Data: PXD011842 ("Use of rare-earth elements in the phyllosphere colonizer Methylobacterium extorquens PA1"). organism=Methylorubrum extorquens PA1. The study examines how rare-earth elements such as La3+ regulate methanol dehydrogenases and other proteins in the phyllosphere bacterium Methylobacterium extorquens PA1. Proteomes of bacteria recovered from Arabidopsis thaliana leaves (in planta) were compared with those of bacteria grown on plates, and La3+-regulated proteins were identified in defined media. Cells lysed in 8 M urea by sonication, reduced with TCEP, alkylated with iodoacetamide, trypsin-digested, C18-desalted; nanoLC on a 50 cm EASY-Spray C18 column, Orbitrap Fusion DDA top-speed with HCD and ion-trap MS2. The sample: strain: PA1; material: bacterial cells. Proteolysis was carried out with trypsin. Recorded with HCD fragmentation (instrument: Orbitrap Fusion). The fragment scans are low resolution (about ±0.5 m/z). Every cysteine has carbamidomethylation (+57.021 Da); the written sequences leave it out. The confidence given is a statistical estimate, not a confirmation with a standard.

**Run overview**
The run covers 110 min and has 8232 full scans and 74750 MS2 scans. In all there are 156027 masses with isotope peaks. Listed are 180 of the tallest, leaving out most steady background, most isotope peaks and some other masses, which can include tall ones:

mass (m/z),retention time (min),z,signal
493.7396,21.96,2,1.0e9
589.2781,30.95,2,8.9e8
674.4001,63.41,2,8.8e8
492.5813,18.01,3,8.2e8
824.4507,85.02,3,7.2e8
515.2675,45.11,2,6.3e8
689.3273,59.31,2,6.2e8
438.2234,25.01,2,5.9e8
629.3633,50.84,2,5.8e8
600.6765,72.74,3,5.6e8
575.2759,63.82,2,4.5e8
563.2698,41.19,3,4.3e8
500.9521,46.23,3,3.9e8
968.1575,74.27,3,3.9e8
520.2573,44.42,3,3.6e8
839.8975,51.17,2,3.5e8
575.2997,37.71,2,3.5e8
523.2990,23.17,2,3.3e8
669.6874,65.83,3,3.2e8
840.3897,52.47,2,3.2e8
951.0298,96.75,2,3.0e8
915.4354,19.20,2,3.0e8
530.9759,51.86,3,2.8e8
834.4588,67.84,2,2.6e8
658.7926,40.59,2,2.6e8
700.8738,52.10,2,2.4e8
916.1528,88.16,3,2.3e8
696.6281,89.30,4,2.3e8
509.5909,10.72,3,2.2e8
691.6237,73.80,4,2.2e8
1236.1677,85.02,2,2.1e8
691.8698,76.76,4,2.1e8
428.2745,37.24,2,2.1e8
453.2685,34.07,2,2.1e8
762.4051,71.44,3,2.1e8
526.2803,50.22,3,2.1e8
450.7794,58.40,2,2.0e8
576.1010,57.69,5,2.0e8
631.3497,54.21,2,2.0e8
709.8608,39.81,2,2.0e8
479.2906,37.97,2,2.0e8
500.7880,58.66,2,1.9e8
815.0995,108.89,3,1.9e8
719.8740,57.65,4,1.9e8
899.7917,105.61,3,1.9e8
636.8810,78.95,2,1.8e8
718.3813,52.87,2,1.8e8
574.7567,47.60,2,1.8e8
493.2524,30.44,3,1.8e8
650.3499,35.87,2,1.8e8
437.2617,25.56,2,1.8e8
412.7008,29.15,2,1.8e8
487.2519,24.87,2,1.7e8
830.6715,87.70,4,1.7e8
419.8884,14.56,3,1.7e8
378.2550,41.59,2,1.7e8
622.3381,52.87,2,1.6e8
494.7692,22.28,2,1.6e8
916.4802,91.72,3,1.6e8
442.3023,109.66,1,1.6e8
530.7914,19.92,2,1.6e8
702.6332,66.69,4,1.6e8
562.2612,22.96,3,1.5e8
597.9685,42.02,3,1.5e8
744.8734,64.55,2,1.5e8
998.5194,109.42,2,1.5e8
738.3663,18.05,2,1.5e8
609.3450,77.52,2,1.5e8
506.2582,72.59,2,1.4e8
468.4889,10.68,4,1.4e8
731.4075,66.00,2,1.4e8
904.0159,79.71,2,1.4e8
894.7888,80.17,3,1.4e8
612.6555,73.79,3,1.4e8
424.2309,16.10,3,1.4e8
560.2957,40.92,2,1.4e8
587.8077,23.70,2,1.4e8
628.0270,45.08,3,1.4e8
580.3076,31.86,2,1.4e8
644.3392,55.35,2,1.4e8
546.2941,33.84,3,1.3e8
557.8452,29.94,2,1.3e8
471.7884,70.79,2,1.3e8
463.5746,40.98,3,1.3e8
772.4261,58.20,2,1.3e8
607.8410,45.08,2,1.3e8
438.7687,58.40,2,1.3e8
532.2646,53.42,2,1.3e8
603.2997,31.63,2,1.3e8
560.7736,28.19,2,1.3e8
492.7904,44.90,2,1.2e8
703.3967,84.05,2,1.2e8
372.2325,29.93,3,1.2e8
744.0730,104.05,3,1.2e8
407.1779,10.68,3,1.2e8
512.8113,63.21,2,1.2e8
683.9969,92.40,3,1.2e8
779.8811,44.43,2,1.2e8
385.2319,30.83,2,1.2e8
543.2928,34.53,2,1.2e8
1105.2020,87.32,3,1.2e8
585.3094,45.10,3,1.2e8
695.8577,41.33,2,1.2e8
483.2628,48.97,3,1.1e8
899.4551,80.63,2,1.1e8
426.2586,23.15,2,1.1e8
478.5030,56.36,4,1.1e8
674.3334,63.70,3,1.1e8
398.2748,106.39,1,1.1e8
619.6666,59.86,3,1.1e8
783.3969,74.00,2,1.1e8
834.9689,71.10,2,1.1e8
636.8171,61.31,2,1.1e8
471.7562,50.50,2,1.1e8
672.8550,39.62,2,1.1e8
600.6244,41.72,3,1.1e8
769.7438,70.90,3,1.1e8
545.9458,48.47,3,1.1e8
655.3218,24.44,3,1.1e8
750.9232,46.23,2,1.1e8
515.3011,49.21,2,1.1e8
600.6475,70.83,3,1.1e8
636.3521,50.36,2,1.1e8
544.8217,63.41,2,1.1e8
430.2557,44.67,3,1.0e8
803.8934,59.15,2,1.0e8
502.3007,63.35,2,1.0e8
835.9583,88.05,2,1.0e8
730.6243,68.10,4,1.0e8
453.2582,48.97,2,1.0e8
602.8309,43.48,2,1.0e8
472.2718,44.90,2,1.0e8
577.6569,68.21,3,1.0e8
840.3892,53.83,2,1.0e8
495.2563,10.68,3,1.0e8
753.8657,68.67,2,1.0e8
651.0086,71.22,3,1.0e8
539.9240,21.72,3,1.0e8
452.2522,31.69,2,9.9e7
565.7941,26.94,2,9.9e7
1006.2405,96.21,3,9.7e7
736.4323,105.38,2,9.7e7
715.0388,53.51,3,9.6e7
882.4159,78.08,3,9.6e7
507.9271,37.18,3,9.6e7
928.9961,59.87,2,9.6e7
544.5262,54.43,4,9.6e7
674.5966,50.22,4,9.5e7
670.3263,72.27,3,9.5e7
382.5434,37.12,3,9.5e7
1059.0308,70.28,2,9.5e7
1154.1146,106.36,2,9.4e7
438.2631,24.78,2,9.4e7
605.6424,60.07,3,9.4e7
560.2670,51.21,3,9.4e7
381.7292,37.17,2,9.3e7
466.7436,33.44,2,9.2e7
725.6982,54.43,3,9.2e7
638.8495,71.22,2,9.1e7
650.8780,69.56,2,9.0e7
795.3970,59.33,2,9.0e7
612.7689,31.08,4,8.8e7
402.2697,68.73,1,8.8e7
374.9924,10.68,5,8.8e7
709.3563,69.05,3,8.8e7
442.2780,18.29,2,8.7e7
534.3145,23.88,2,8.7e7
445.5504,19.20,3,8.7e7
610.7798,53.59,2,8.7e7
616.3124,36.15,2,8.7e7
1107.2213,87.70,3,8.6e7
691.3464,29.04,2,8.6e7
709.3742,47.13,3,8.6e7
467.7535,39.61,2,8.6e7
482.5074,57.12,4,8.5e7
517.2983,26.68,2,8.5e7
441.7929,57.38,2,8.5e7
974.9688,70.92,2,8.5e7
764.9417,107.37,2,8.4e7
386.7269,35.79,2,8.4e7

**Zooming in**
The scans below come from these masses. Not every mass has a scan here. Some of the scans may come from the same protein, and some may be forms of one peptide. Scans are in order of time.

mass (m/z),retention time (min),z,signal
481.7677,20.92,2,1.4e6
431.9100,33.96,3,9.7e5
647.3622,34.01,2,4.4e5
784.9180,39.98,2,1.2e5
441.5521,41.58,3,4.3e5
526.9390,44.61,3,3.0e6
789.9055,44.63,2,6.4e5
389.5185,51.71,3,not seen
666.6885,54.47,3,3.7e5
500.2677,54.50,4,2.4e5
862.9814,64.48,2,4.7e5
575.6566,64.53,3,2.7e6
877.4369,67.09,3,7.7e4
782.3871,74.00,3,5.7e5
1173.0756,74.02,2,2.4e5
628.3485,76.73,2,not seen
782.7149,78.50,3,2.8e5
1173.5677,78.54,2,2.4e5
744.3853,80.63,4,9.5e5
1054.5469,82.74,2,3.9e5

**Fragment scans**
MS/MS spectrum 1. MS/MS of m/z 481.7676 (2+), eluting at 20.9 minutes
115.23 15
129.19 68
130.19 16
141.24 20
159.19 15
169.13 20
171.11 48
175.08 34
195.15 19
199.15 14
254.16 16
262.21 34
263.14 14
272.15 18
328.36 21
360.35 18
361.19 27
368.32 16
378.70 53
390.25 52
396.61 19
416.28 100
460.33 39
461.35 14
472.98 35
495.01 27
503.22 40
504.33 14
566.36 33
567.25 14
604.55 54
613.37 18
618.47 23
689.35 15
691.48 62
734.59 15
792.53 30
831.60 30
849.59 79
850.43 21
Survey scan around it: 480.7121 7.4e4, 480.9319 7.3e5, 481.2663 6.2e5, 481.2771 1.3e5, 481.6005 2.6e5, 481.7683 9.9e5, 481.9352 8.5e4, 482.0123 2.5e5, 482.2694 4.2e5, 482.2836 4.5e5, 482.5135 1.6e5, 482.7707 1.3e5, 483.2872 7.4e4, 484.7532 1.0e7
Assigned peaks: 175.08 (y1 +R); 262.21 (y2 +S); 390.25 (y3 +Q); 503.22 (y4 +L); 604.55 (y5 +T); 691.48 (y6 +S); 792.53 (y7 +T); 849.59 (y8 +G); 171.11 (b2 +IG); 272.15 (b3 +T); 460.33 (b5 +ST); 254.16 (b3-H2O); 472.98 (parent-H2O(2+)); 461.35 (b5 iso1); 504.33 (y4 iso1); 850.43 (y8 iso1)
Candidate: IGTSTLQSR 99%
From: Molybdenum cofactor biosynthesis protein B (moaB, A0AAX3WHF0, Methylorubrum extorquens)

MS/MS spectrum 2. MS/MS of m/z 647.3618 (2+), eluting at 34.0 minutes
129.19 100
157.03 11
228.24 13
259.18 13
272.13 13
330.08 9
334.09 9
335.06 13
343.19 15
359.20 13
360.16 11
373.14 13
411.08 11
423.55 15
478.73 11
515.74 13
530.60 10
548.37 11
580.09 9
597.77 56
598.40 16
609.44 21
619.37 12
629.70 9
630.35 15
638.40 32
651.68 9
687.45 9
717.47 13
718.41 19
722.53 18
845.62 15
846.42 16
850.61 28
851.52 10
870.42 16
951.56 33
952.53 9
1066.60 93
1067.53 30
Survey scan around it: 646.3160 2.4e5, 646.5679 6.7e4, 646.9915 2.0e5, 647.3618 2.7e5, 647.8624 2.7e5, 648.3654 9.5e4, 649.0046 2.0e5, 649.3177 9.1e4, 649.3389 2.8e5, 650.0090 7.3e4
Assigned peaks: 609.44 (y5); 722.53 (y6 +I); 850.61 (y8 +GA); 951.56 (y9 +T); 1066.60 (y10 +D); 597.77 (y11(2+) +K); 228.24 (b2 +VK); 343.19 (b3 +D); 638.40 (parent-H2O(2+)); 851.52 (y8 iso1); 952.53 (y9 iso1); 1067.53 (y10 iso1)
Candidate: VKDTGAITIGYR 99%
From: Amino acid ABC transporter substrate-binding protein (BK022_20160, A0A1S1P2L0, Methylorubrum extorquens)

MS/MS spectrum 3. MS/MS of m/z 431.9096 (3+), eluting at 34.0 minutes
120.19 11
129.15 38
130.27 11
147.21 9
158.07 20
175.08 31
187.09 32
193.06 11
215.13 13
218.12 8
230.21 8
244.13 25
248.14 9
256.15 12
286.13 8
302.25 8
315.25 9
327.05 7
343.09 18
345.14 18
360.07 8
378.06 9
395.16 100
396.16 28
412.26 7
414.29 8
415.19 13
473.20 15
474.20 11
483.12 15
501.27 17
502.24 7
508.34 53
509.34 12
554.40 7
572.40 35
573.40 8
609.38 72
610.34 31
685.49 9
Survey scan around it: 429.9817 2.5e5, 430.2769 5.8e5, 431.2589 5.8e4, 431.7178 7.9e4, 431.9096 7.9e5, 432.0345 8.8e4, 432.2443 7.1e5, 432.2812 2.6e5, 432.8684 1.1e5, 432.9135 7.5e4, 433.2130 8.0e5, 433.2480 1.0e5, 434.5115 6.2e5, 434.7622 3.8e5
Assigned peaks: 175.08 (y1 +R); 395.16 (y3 +GY); 508.34 (y4 +I); 609.38 (y5 +T); 501.27 (b5); 572.40 (b6 +A); 685.49 (b7 +I); 158.07 (y1-NH3); 554.40 (b6-H2O); 315.25 (a3); 343.09 (b7(2+) or b3); 396.16 (y3 iso1); 502.24 (b5 iso1); 509.34 (y4 iso1); 573.40 (b6 iso1); 610.34 (y5 iso1)
Candidate: VKDTGAITIGYR 99%
From: Amino acid ABC transporter substrate-binding protein (BK022_20160, A0A1S1P2L0, Methylorubrum extorquens)

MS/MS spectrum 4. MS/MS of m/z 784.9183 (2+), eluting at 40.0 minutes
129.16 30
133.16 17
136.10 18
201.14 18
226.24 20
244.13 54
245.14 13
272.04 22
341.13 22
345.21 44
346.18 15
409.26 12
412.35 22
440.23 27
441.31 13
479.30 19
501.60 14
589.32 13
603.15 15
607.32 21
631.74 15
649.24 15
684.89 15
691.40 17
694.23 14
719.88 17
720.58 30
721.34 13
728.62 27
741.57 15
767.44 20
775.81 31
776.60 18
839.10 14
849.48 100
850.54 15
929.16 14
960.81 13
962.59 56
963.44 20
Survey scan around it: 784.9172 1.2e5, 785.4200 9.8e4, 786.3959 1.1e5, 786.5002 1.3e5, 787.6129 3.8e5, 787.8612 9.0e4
Assigned peaks: 691.40 (y6); 849.48 (y8 +GT); 962.59 (y9 +I); 684.89 (y12(2+) +YDK); 728.62 (y13(2+) +S); 201.14 (b2 +IS); 479.30 (b4 +YD); 607.32 (b5 +K); 244.13 (y2-H2O); 589.32 (b5-H2O); 775.81 (parent-H2O(2+)); 136.10 (imm Y); 850.54 (y8 iso1); 963.44 (y9 iso1)
Candidate: ISYDKIGTSTLQSR 99%
From: Molybdenum cofactor biosynthesis protein B (moaB, A0AAX3WHF0, Methylorubrum extorquens)

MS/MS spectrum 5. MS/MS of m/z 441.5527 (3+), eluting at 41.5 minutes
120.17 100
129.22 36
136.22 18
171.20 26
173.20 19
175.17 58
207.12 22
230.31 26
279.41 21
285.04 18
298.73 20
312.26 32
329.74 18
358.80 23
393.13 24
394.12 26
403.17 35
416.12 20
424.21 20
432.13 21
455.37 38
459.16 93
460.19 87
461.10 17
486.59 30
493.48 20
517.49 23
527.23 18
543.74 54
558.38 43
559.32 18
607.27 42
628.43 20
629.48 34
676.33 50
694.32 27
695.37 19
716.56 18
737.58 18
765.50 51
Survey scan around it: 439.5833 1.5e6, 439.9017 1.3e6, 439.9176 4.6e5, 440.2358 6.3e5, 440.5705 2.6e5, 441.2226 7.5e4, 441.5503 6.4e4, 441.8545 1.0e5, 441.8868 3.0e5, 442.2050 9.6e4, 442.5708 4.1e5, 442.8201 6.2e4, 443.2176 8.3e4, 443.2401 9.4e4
Assigned peaks: 175.17 (y1 +R); 312.26 (y2 +H); 459.16 (y3 +F); 230.31 (y3(2+)); 558.38 (y4 +V); 629.48 (y5 +A); 716.56 (y6 +S); 358.80 (y6(2+)); 403.17 (b3 +RMD); 607.27 (b5 +GF); 694.32 (b6 +S); 765.50 (b7 +A); 676.33 (b6-H2O); 129.22 (a1); 120.17 (imm F); 559.32 (y4 iso1)
Candidate: RMDGFSAVFHR 99%
From: Molybdenum cofactor biosynthesis protein B (moaB, A0AAX3WHF0, Methylorubrum extorquens)

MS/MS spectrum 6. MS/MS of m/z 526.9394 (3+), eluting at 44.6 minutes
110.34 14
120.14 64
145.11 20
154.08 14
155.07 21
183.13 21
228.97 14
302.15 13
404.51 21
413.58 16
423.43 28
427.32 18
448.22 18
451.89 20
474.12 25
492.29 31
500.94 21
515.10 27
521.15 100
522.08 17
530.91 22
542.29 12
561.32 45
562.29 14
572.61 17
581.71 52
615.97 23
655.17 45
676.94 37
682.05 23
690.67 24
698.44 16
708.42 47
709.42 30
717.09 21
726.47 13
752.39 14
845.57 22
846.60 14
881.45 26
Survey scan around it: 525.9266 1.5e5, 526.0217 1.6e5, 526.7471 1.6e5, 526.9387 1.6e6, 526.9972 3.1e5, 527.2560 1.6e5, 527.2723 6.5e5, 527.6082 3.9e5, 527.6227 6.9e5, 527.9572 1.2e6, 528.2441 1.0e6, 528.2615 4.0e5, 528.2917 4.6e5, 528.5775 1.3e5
Assigned peaks: 448.22 (y4); 561.32 (y5 +L); 708.42 (y6 +F); 845.57 (y7 +H); 423.43 (y7(2+)); 474.12 (y8(2+) +T); 530.91 (y9(2+) +N); 581.71 (y10(2+) +T); 655.17 (y11(2+) +F); 690.67 (y12(2+) +A); 183.13 (b2-NH3); 427.32 (b8-H2O(2+)); 500.94 (b9-H2O(2+)); 521.15 (parent-H2O(3+)); 120.14 (imm F); 562.29 (y5 iso1); 846.60 (y7 iso1)
Candidate: QAAFTNTHFLTATR 99%
From: Amino acid ABC transporter substrate-binding protein (BK022_20160, A0A1S1P2L0, Methylorubrum extorquens)

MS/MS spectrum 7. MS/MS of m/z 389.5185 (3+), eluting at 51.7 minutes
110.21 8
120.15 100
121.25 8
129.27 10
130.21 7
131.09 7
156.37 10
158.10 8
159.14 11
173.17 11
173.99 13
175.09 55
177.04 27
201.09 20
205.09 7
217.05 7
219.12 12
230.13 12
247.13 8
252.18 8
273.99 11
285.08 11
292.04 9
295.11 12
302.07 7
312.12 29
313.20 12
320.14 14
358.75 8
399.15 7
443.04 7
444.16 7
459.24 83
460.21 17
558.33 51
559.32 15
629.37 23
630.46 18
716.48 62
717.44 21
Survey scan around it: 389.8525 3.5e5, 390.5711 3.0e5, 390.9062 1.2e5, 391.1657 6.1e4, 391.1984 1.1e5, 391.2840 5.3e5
Against scan 5, this peptide measures about 156.10 Da lighter. Recurring here: scan 5's y1, y2, y3, y4, y5, y6 and y6(2+). Shifted by that mass: that scan's b3 to 247.13 (b2 here).
Assigned peaks: 175.09 (y1 +R); 312.12 (y2 +H); 459.24 (y3 +F); 558.33 (y4 +V); 629.37 (y5 +A); 716.48 (y6 +S); 358.75 (y6(2+)); 247.13 (b2 +MD); 158.10 (y1-NH3); 295.11 (y2-NH3); 219.12 (a2); 110.21 (imm H); 120.15 (imm F); 460.21 (y3 iso1); 559.32 (y4 iso1); 717.44 (y6 iso1)
Candidate: MDGFSAVFHR 99%
From: Molybdenum cofactor biosynthesis protein B (moaB, A0AAX3WHF0, Methylorubrum extorquens)

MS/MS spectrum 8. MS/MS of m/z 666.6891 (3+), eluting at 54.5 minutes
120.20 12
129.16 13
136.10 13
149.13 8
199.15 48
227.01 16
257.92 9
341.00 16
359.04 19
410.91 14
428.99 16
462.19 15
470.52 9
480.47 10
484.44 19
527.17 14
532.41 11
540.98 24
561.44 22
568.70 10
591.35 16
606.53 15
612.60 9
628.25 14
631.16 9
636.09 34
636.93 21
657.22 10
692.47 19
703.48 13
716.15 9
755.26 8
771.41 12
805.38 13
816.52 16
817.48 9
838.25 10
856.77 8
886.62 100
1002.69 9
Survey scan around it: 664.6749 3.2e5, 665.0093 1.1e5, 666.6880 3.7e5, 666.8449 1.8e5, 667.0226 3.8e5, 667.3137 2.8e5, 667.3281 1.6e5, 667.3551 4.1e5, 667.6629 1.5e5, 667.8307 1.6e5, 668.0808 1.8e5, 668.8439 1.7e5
Assigned peaks: 462.19 (y4); 561.44 (y5 +V); 692.47 (y6 +M); 805.38 (y7 +L); 612.60 (y11(2+)); 838.25 (y15(2+)); 886.62 (y16(2+) +P); 227.01 (b2 +IL); 199.15 (a2); 120.20 (imm F)
Candidate: ILPAKDHAEAFLMVETGR 90%
From: Amino acid ABC transporter substrate-binding protein (BK022_20160, A0A1S1P2L0, Methylorubrum extorquens)

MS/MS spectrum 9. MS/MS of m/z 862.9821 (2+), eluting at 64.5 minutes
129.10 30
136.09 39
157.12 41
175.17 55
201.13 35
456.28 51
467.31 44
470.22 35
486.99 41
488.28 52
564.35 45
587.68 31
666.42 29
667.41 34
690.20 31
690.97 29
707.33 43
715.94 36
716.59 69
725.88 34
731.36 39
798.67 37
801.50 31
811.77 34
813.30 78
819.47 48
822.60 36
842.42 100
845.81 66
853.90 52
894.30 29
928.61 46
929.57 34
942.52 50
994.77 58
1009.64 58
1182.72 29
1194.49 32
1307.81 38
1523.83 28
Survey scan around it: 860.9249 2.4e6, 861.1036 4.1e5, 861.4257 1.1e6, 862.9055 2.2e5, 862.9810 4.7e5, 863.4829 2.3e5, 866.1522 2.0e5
Assigned peaks: 175.17 (y1 +R); 587.68 (y5); 716.59 (y6 +E); 928.61 (y8 +PD); 470.22 (b4); 894.30 (b8); 1009.64 (b9 +D); 1523.83 (y13-NH3); 157.12 (a2 or y1-H2O); 853.90 (parent-H2O(2+)); 929.57 (y8 iso1)
Candidate: LAERDIVPDEIVSIR 90%
From: Molybdenum cofactor biosynthesis protein B (moaB, A0AAX3WHF0, Methylorubrum extorquens)

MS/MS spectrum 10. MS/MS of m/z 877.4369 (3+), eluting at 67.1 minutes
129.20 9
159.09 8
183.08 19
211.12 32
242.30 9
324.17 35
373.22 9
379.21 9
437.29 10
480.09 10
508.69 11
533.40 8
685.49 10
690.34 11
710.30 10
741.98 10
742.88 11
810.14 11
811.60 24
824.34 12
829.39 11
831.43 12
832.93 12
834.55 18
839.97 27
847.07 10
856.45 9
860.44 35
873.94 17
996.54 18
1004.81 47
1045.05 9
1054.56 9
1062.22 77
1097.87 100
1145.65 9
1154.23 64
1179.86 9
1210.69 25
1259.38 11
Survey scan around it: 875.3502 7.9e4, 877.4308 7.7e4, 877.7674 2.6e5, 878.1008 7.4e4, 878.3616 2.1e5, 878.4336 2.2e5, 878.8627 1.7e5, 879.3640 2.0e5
Assigned peaks: 690.34 (y12(2+)); 811.60 (y14(2+) +LE); 1004.81 (y18(2+)); 1062.22 (y19(2+) +N(deam)); 1097.87 (y20(2+) +A); 1154.23 (y21(2+) +I); 1210.69 (y22(2+) +L); 1259.38 (y23(2+) +P); 839.97 (y23(3+)); 211.12 (b2 +IP); 324.17 (b3 +L); 437.29 (b4 +I); 829.39 (b16(2+)); 856.45 (y7-NH3); 183.08 (a2)
Candidate: IPLIAN(deam)GTIDLECGSTTNNADRQR 70%; or anything else 30%
From: Amino acid ABC transporter substrate-binding protein (BK022_20160, A0A1S1P2L0, Methylorubrum extorquens), if the peptide is right

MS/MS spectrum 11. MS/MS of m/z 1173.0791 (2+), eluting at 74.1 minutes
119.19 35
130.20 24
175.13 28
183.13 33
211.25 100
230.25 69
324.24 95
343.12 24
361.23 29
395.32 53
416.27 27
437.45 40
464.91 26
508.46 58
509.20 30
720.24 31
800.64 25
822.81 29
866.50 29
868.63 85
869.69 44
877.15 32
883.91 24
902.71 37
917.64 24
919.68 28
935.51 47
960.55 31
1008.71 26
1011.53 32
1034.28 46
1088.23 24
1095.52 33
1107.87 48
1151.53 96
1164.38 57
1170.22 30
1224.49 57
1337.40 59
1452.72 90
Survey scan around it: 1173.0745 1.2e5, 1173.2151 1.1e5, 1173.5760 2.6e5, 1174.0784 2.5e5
Assigned peaks: 175.13 (y1 +R); 361.23 (y3 +AD); 935.51 (y9); 1095.52 (y10 +C); 1224.49 (y11 +E); 1452.72 (y13 +DL); 919.68 (y17(2+)); 1011.53 (y19(2+) +IA); 211.25 (b2 +IP); 324.24 (b3 +L); 437.45 (b4 +I); 508.46 (b5 +A); 1008.71 (b10); 917.64 (y9-H2O); 183.13 (a2); 1164.38 (parent-H2O(2+))
Candidate: IPLIANGTIDLECGSTTNNADR 99%
From: Amino acid ABC transporter substrate-binding protein (BK022_20160, A0A1S1P2L0, Methylorubrum extorquens)

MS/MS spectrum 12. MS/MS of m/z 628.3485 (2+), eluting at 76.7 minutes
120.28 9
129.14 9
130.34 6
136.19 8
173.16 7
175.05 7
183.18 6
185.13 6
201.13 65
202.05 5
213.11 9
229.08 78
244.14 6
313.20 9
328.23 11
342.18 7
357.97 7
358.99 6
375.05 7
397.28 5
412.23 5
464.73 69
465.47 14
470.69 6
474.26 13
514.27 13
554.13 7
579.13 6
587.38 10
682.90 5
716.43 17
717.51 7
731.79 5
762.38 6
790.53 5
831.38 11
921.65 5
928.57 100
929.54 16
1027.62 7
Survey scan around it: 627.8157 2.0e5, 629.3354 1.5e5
Compared with scan 9, this peptide measures about 469.27 Da lighter. The peaks in common include that scan's y1, y5, y6 and y8.
Assigned peaks: 175.05 (y1 +R); 375.05 (y3 +SI); 474.26 (y4 +V); 587.38 (y5 +I); 716.43 (y6 +E); 831.38 (y7 +D); 928.57 (y8 +P); 464.73 (y8(2+)); 1027.62 (y9 +V); 514.27 (y9(2+)); 229.08 (b2 +DI); 328.23 (b3 +V); 201.13 (a2); 397.28 (a4); 717.51 (y6 iso1); 929.54 (y8 iso1)
Candidate: DIVPDEIVSIR 99%
From: Molybdenum cofactor biosynthesis protein B (moaB, A0AAX3WHF0, Methylorubrum extorquens)

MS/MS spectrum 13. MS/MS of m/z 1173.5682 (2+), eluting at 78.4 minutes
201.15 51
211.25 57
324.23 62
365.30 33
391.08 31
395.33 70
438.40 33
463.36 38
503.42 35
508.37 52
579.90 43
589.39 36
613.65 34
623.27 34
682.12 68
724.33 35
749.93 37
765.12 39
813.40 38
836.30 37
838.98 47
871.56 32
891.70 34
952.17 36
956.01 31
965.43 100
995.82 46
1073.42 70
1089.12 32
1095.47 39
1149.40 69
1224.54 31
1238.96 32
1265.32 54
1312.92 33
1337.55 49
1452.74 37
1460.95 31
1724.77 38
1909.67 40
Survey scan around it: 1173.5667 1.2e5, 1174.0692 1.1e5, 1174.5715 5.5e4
Compared with scan 11, the neutral mass is about 0.98 Da heavier. The peaks in common include scan 11's b2, b3, b5, y10, y11 and y13.
Assigned peaks: 589.39 (y5); 1095.47 (y10); 1224.54 (y11 +E); 1337.55 (y12 +L); 1452.74 (y13 +D); 1909.67 (y18); 211.25 (b2 +IP); 324.23 (b3 +L); 508.37 (b5 +IA); 623.27 (b6 +N(deam))
Candidate: IPLIAN(deam)GTIDLECGSTTNNADR 85%; or anything else 15%
From: Amino acid ABC transporter substrate-binding protein (BK022_20160, A0A1S1P2L0, Methylorubrum extorquens)

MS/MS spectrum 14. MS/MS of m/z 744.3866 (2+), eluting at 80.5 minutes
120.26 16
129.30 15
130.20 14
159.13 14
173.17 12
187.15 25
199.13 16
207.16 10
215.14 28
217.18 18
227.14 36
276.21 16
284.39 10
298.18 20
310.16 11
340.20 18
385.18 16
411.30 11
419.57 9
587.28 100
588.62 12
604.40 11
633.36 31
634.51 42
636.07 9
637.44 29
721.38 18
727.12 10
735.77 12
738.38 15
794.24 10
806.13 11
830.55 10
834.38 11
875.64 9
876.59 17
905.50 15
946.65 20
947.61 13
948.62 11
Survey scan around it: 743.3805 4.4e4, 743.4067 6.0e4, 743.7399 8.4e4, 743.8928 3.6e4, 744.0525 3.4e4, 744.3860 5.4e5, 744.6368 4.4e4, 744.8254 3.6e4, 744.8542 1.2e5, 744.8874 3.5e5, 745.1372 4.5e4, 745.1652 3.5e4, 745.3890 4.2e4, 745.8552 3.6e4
Assigned peaks: 276.21 (y2 +EK); 633.36 (y5 +PLF); 875.64 (y7 +IE); 946.65 (y8 +A); 587.28 (y10(2+) +PE); 637.44 (y11(2+) +T); 215.14 (b2 +DV); 298.18 (b3-H2O); 187.15 (a2); 385.18 (a4); 120.26 (imm F); 947.61 (y8 iso1)
Candidate: DVTPEAIEPLFEK 85%; or anything else 15%
From: Molybdenum cofactor biosynthesis protein B (moaB, A0AAX3WHF0, Methylorubrum extorquens)

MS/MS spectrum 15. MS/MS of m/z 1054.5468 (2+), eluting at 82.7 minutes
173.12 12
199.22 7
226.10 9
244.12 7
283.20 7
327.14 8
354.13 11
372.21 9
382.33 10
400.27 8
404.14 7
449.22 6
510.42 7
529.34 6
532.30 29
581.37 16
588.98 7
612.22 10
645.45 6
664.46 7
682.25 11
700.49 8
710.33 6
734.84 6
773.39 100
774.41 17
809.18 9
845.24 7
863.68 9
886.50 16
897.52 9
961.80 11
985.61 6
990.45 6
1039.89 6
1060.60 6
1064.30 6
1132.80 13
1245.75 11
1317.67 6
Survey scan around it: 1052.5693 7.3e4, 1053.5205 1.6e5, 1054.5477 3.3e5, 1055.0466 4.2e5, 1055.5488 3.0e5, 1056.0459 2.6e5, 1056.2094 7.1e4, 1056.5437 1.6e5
Assigned peaks: 532.30 (y5); 773.39 (y8 +PGS); 886.50 (y9 +L); 985.61 (y10 +V); 1132.80 (y11 +F); 1245.75 (y12 +I); 173.12 (b2 +AT); 244.12 (b3 +A); 400.27 (b5 +GV); 700.49 (b9); 226.10 (b3-H2O); 283.20 (b4-H2O); 382.33 (b5-H2O); 510.42 (b7-H2O); 581.37 (b8-H2O); 1317.67 (b14-H2O); 372.21 (a5); 774.41 (y8 iso1)
Candidate: ATAGVAGATYIFVLPGSPGACK 90%
From: Molybdenum cofactor biosynthesis protein B (moaB, A0AAX3WHF0, Methylorubrum extorquens)

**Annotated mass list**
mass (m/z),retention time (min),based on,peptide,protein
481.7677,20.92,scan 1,IGTSTLQSR,moaB
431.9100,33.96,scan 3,VKDTGAITIGYR,Amino acid ABC transporter substrate-binding protein (A0A1S1P2L0)
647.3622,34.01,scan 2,VKDTGAITIGYR,Amino acid ABC transporter substrate-binding protein (A0A1S1P2L0)
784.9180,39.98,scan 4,ISYDKIGTSTLQSR,moaB
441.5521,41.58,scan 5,RMDGFSAVFHR,moaB
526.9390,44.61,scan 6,QAAFTNTHFLTATR,Amino acid ABC transporter substrate-binding protein (A0A1S1P2L0)
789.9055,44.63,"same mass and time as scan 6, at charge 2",QAAFTNTHFLTATR,Amino acid ABC transporter substrate-binding protein (A0A1S1P2L0)
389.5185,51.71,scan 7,MDGFSAVFHR,moaB
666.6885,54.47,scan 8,ILPAKDHAEAFLMVETGR,Amino acid ABC transporter substrate-binding protein (A0A1S1P2L0)
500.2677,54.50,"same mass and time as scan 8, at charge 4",ILPAKDHAEAFLMVETGR,Amino acid ABC transporter substrate-binding protein (A0A1S1P2L0)
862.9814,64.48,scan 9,LAERDIVPDEIVSIR,moaB
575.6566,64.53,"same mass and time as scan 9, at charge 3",LAERDIVPDEIVSIR,moaB
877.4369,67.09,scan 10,IPLIAN(deam)GTIDLECGSTTNNADRQR (uncertain),"Amino acid ABC transporter substrate-binding protein (A0A1S1P2L0), if the peptide is right"
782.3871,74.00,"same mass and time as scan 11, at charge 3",IPLIANGTIDLECGSTTNNADR,Amino acid ABC transporter substrate-binding protein (A0A1S1P2L0)
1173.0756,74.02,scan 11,IPLIANGTIDLECGSTTNNADR,Amino acid ABC transporter substrate-binding protein (A0A1S1P2L0)
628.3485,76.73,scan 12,DIVPDEIVSIR,moaB
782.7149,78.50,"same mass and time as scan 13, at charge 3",IPLIAN(deam)GTIDLECGSTTNNADR,Amino acid ABC transporter substrate-binding protein (A0A1S1P2L0)
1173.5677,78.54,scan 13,IPLIAN(deam)GTIDLECGSTTNNADR,Amino acid ABC transporter substrate-binding protein (A0A1S1P2L0)
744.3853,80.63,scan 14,DVTPEAIEPLFEK,moaB
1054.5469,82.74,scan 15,ATAGVAGATYIFVLPGSPGACK,moaB

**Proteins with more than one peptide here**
- Scans 1, 4, 5, 7, 9, 12, 14 and 15: 8 peptides of Molybdenum cofactor biosynthesis protein B (moaB, A0AAX3WHF0, Methylorubrum extorquens). These scans cover residues 46-60 and 87-146 of its 185 residues.
- Scans 2, 3, 6, 8, 11 and 13: 4 peptides of Amino acid ABC transporter substrate-binding protein (BK022_20160, A0A1S1P2L0, Methylorubrum extorquens). These scans cover residues 33-44, 96-117, 120-133 and 178-195 of its 303 residues. Scan 10 may belong here too.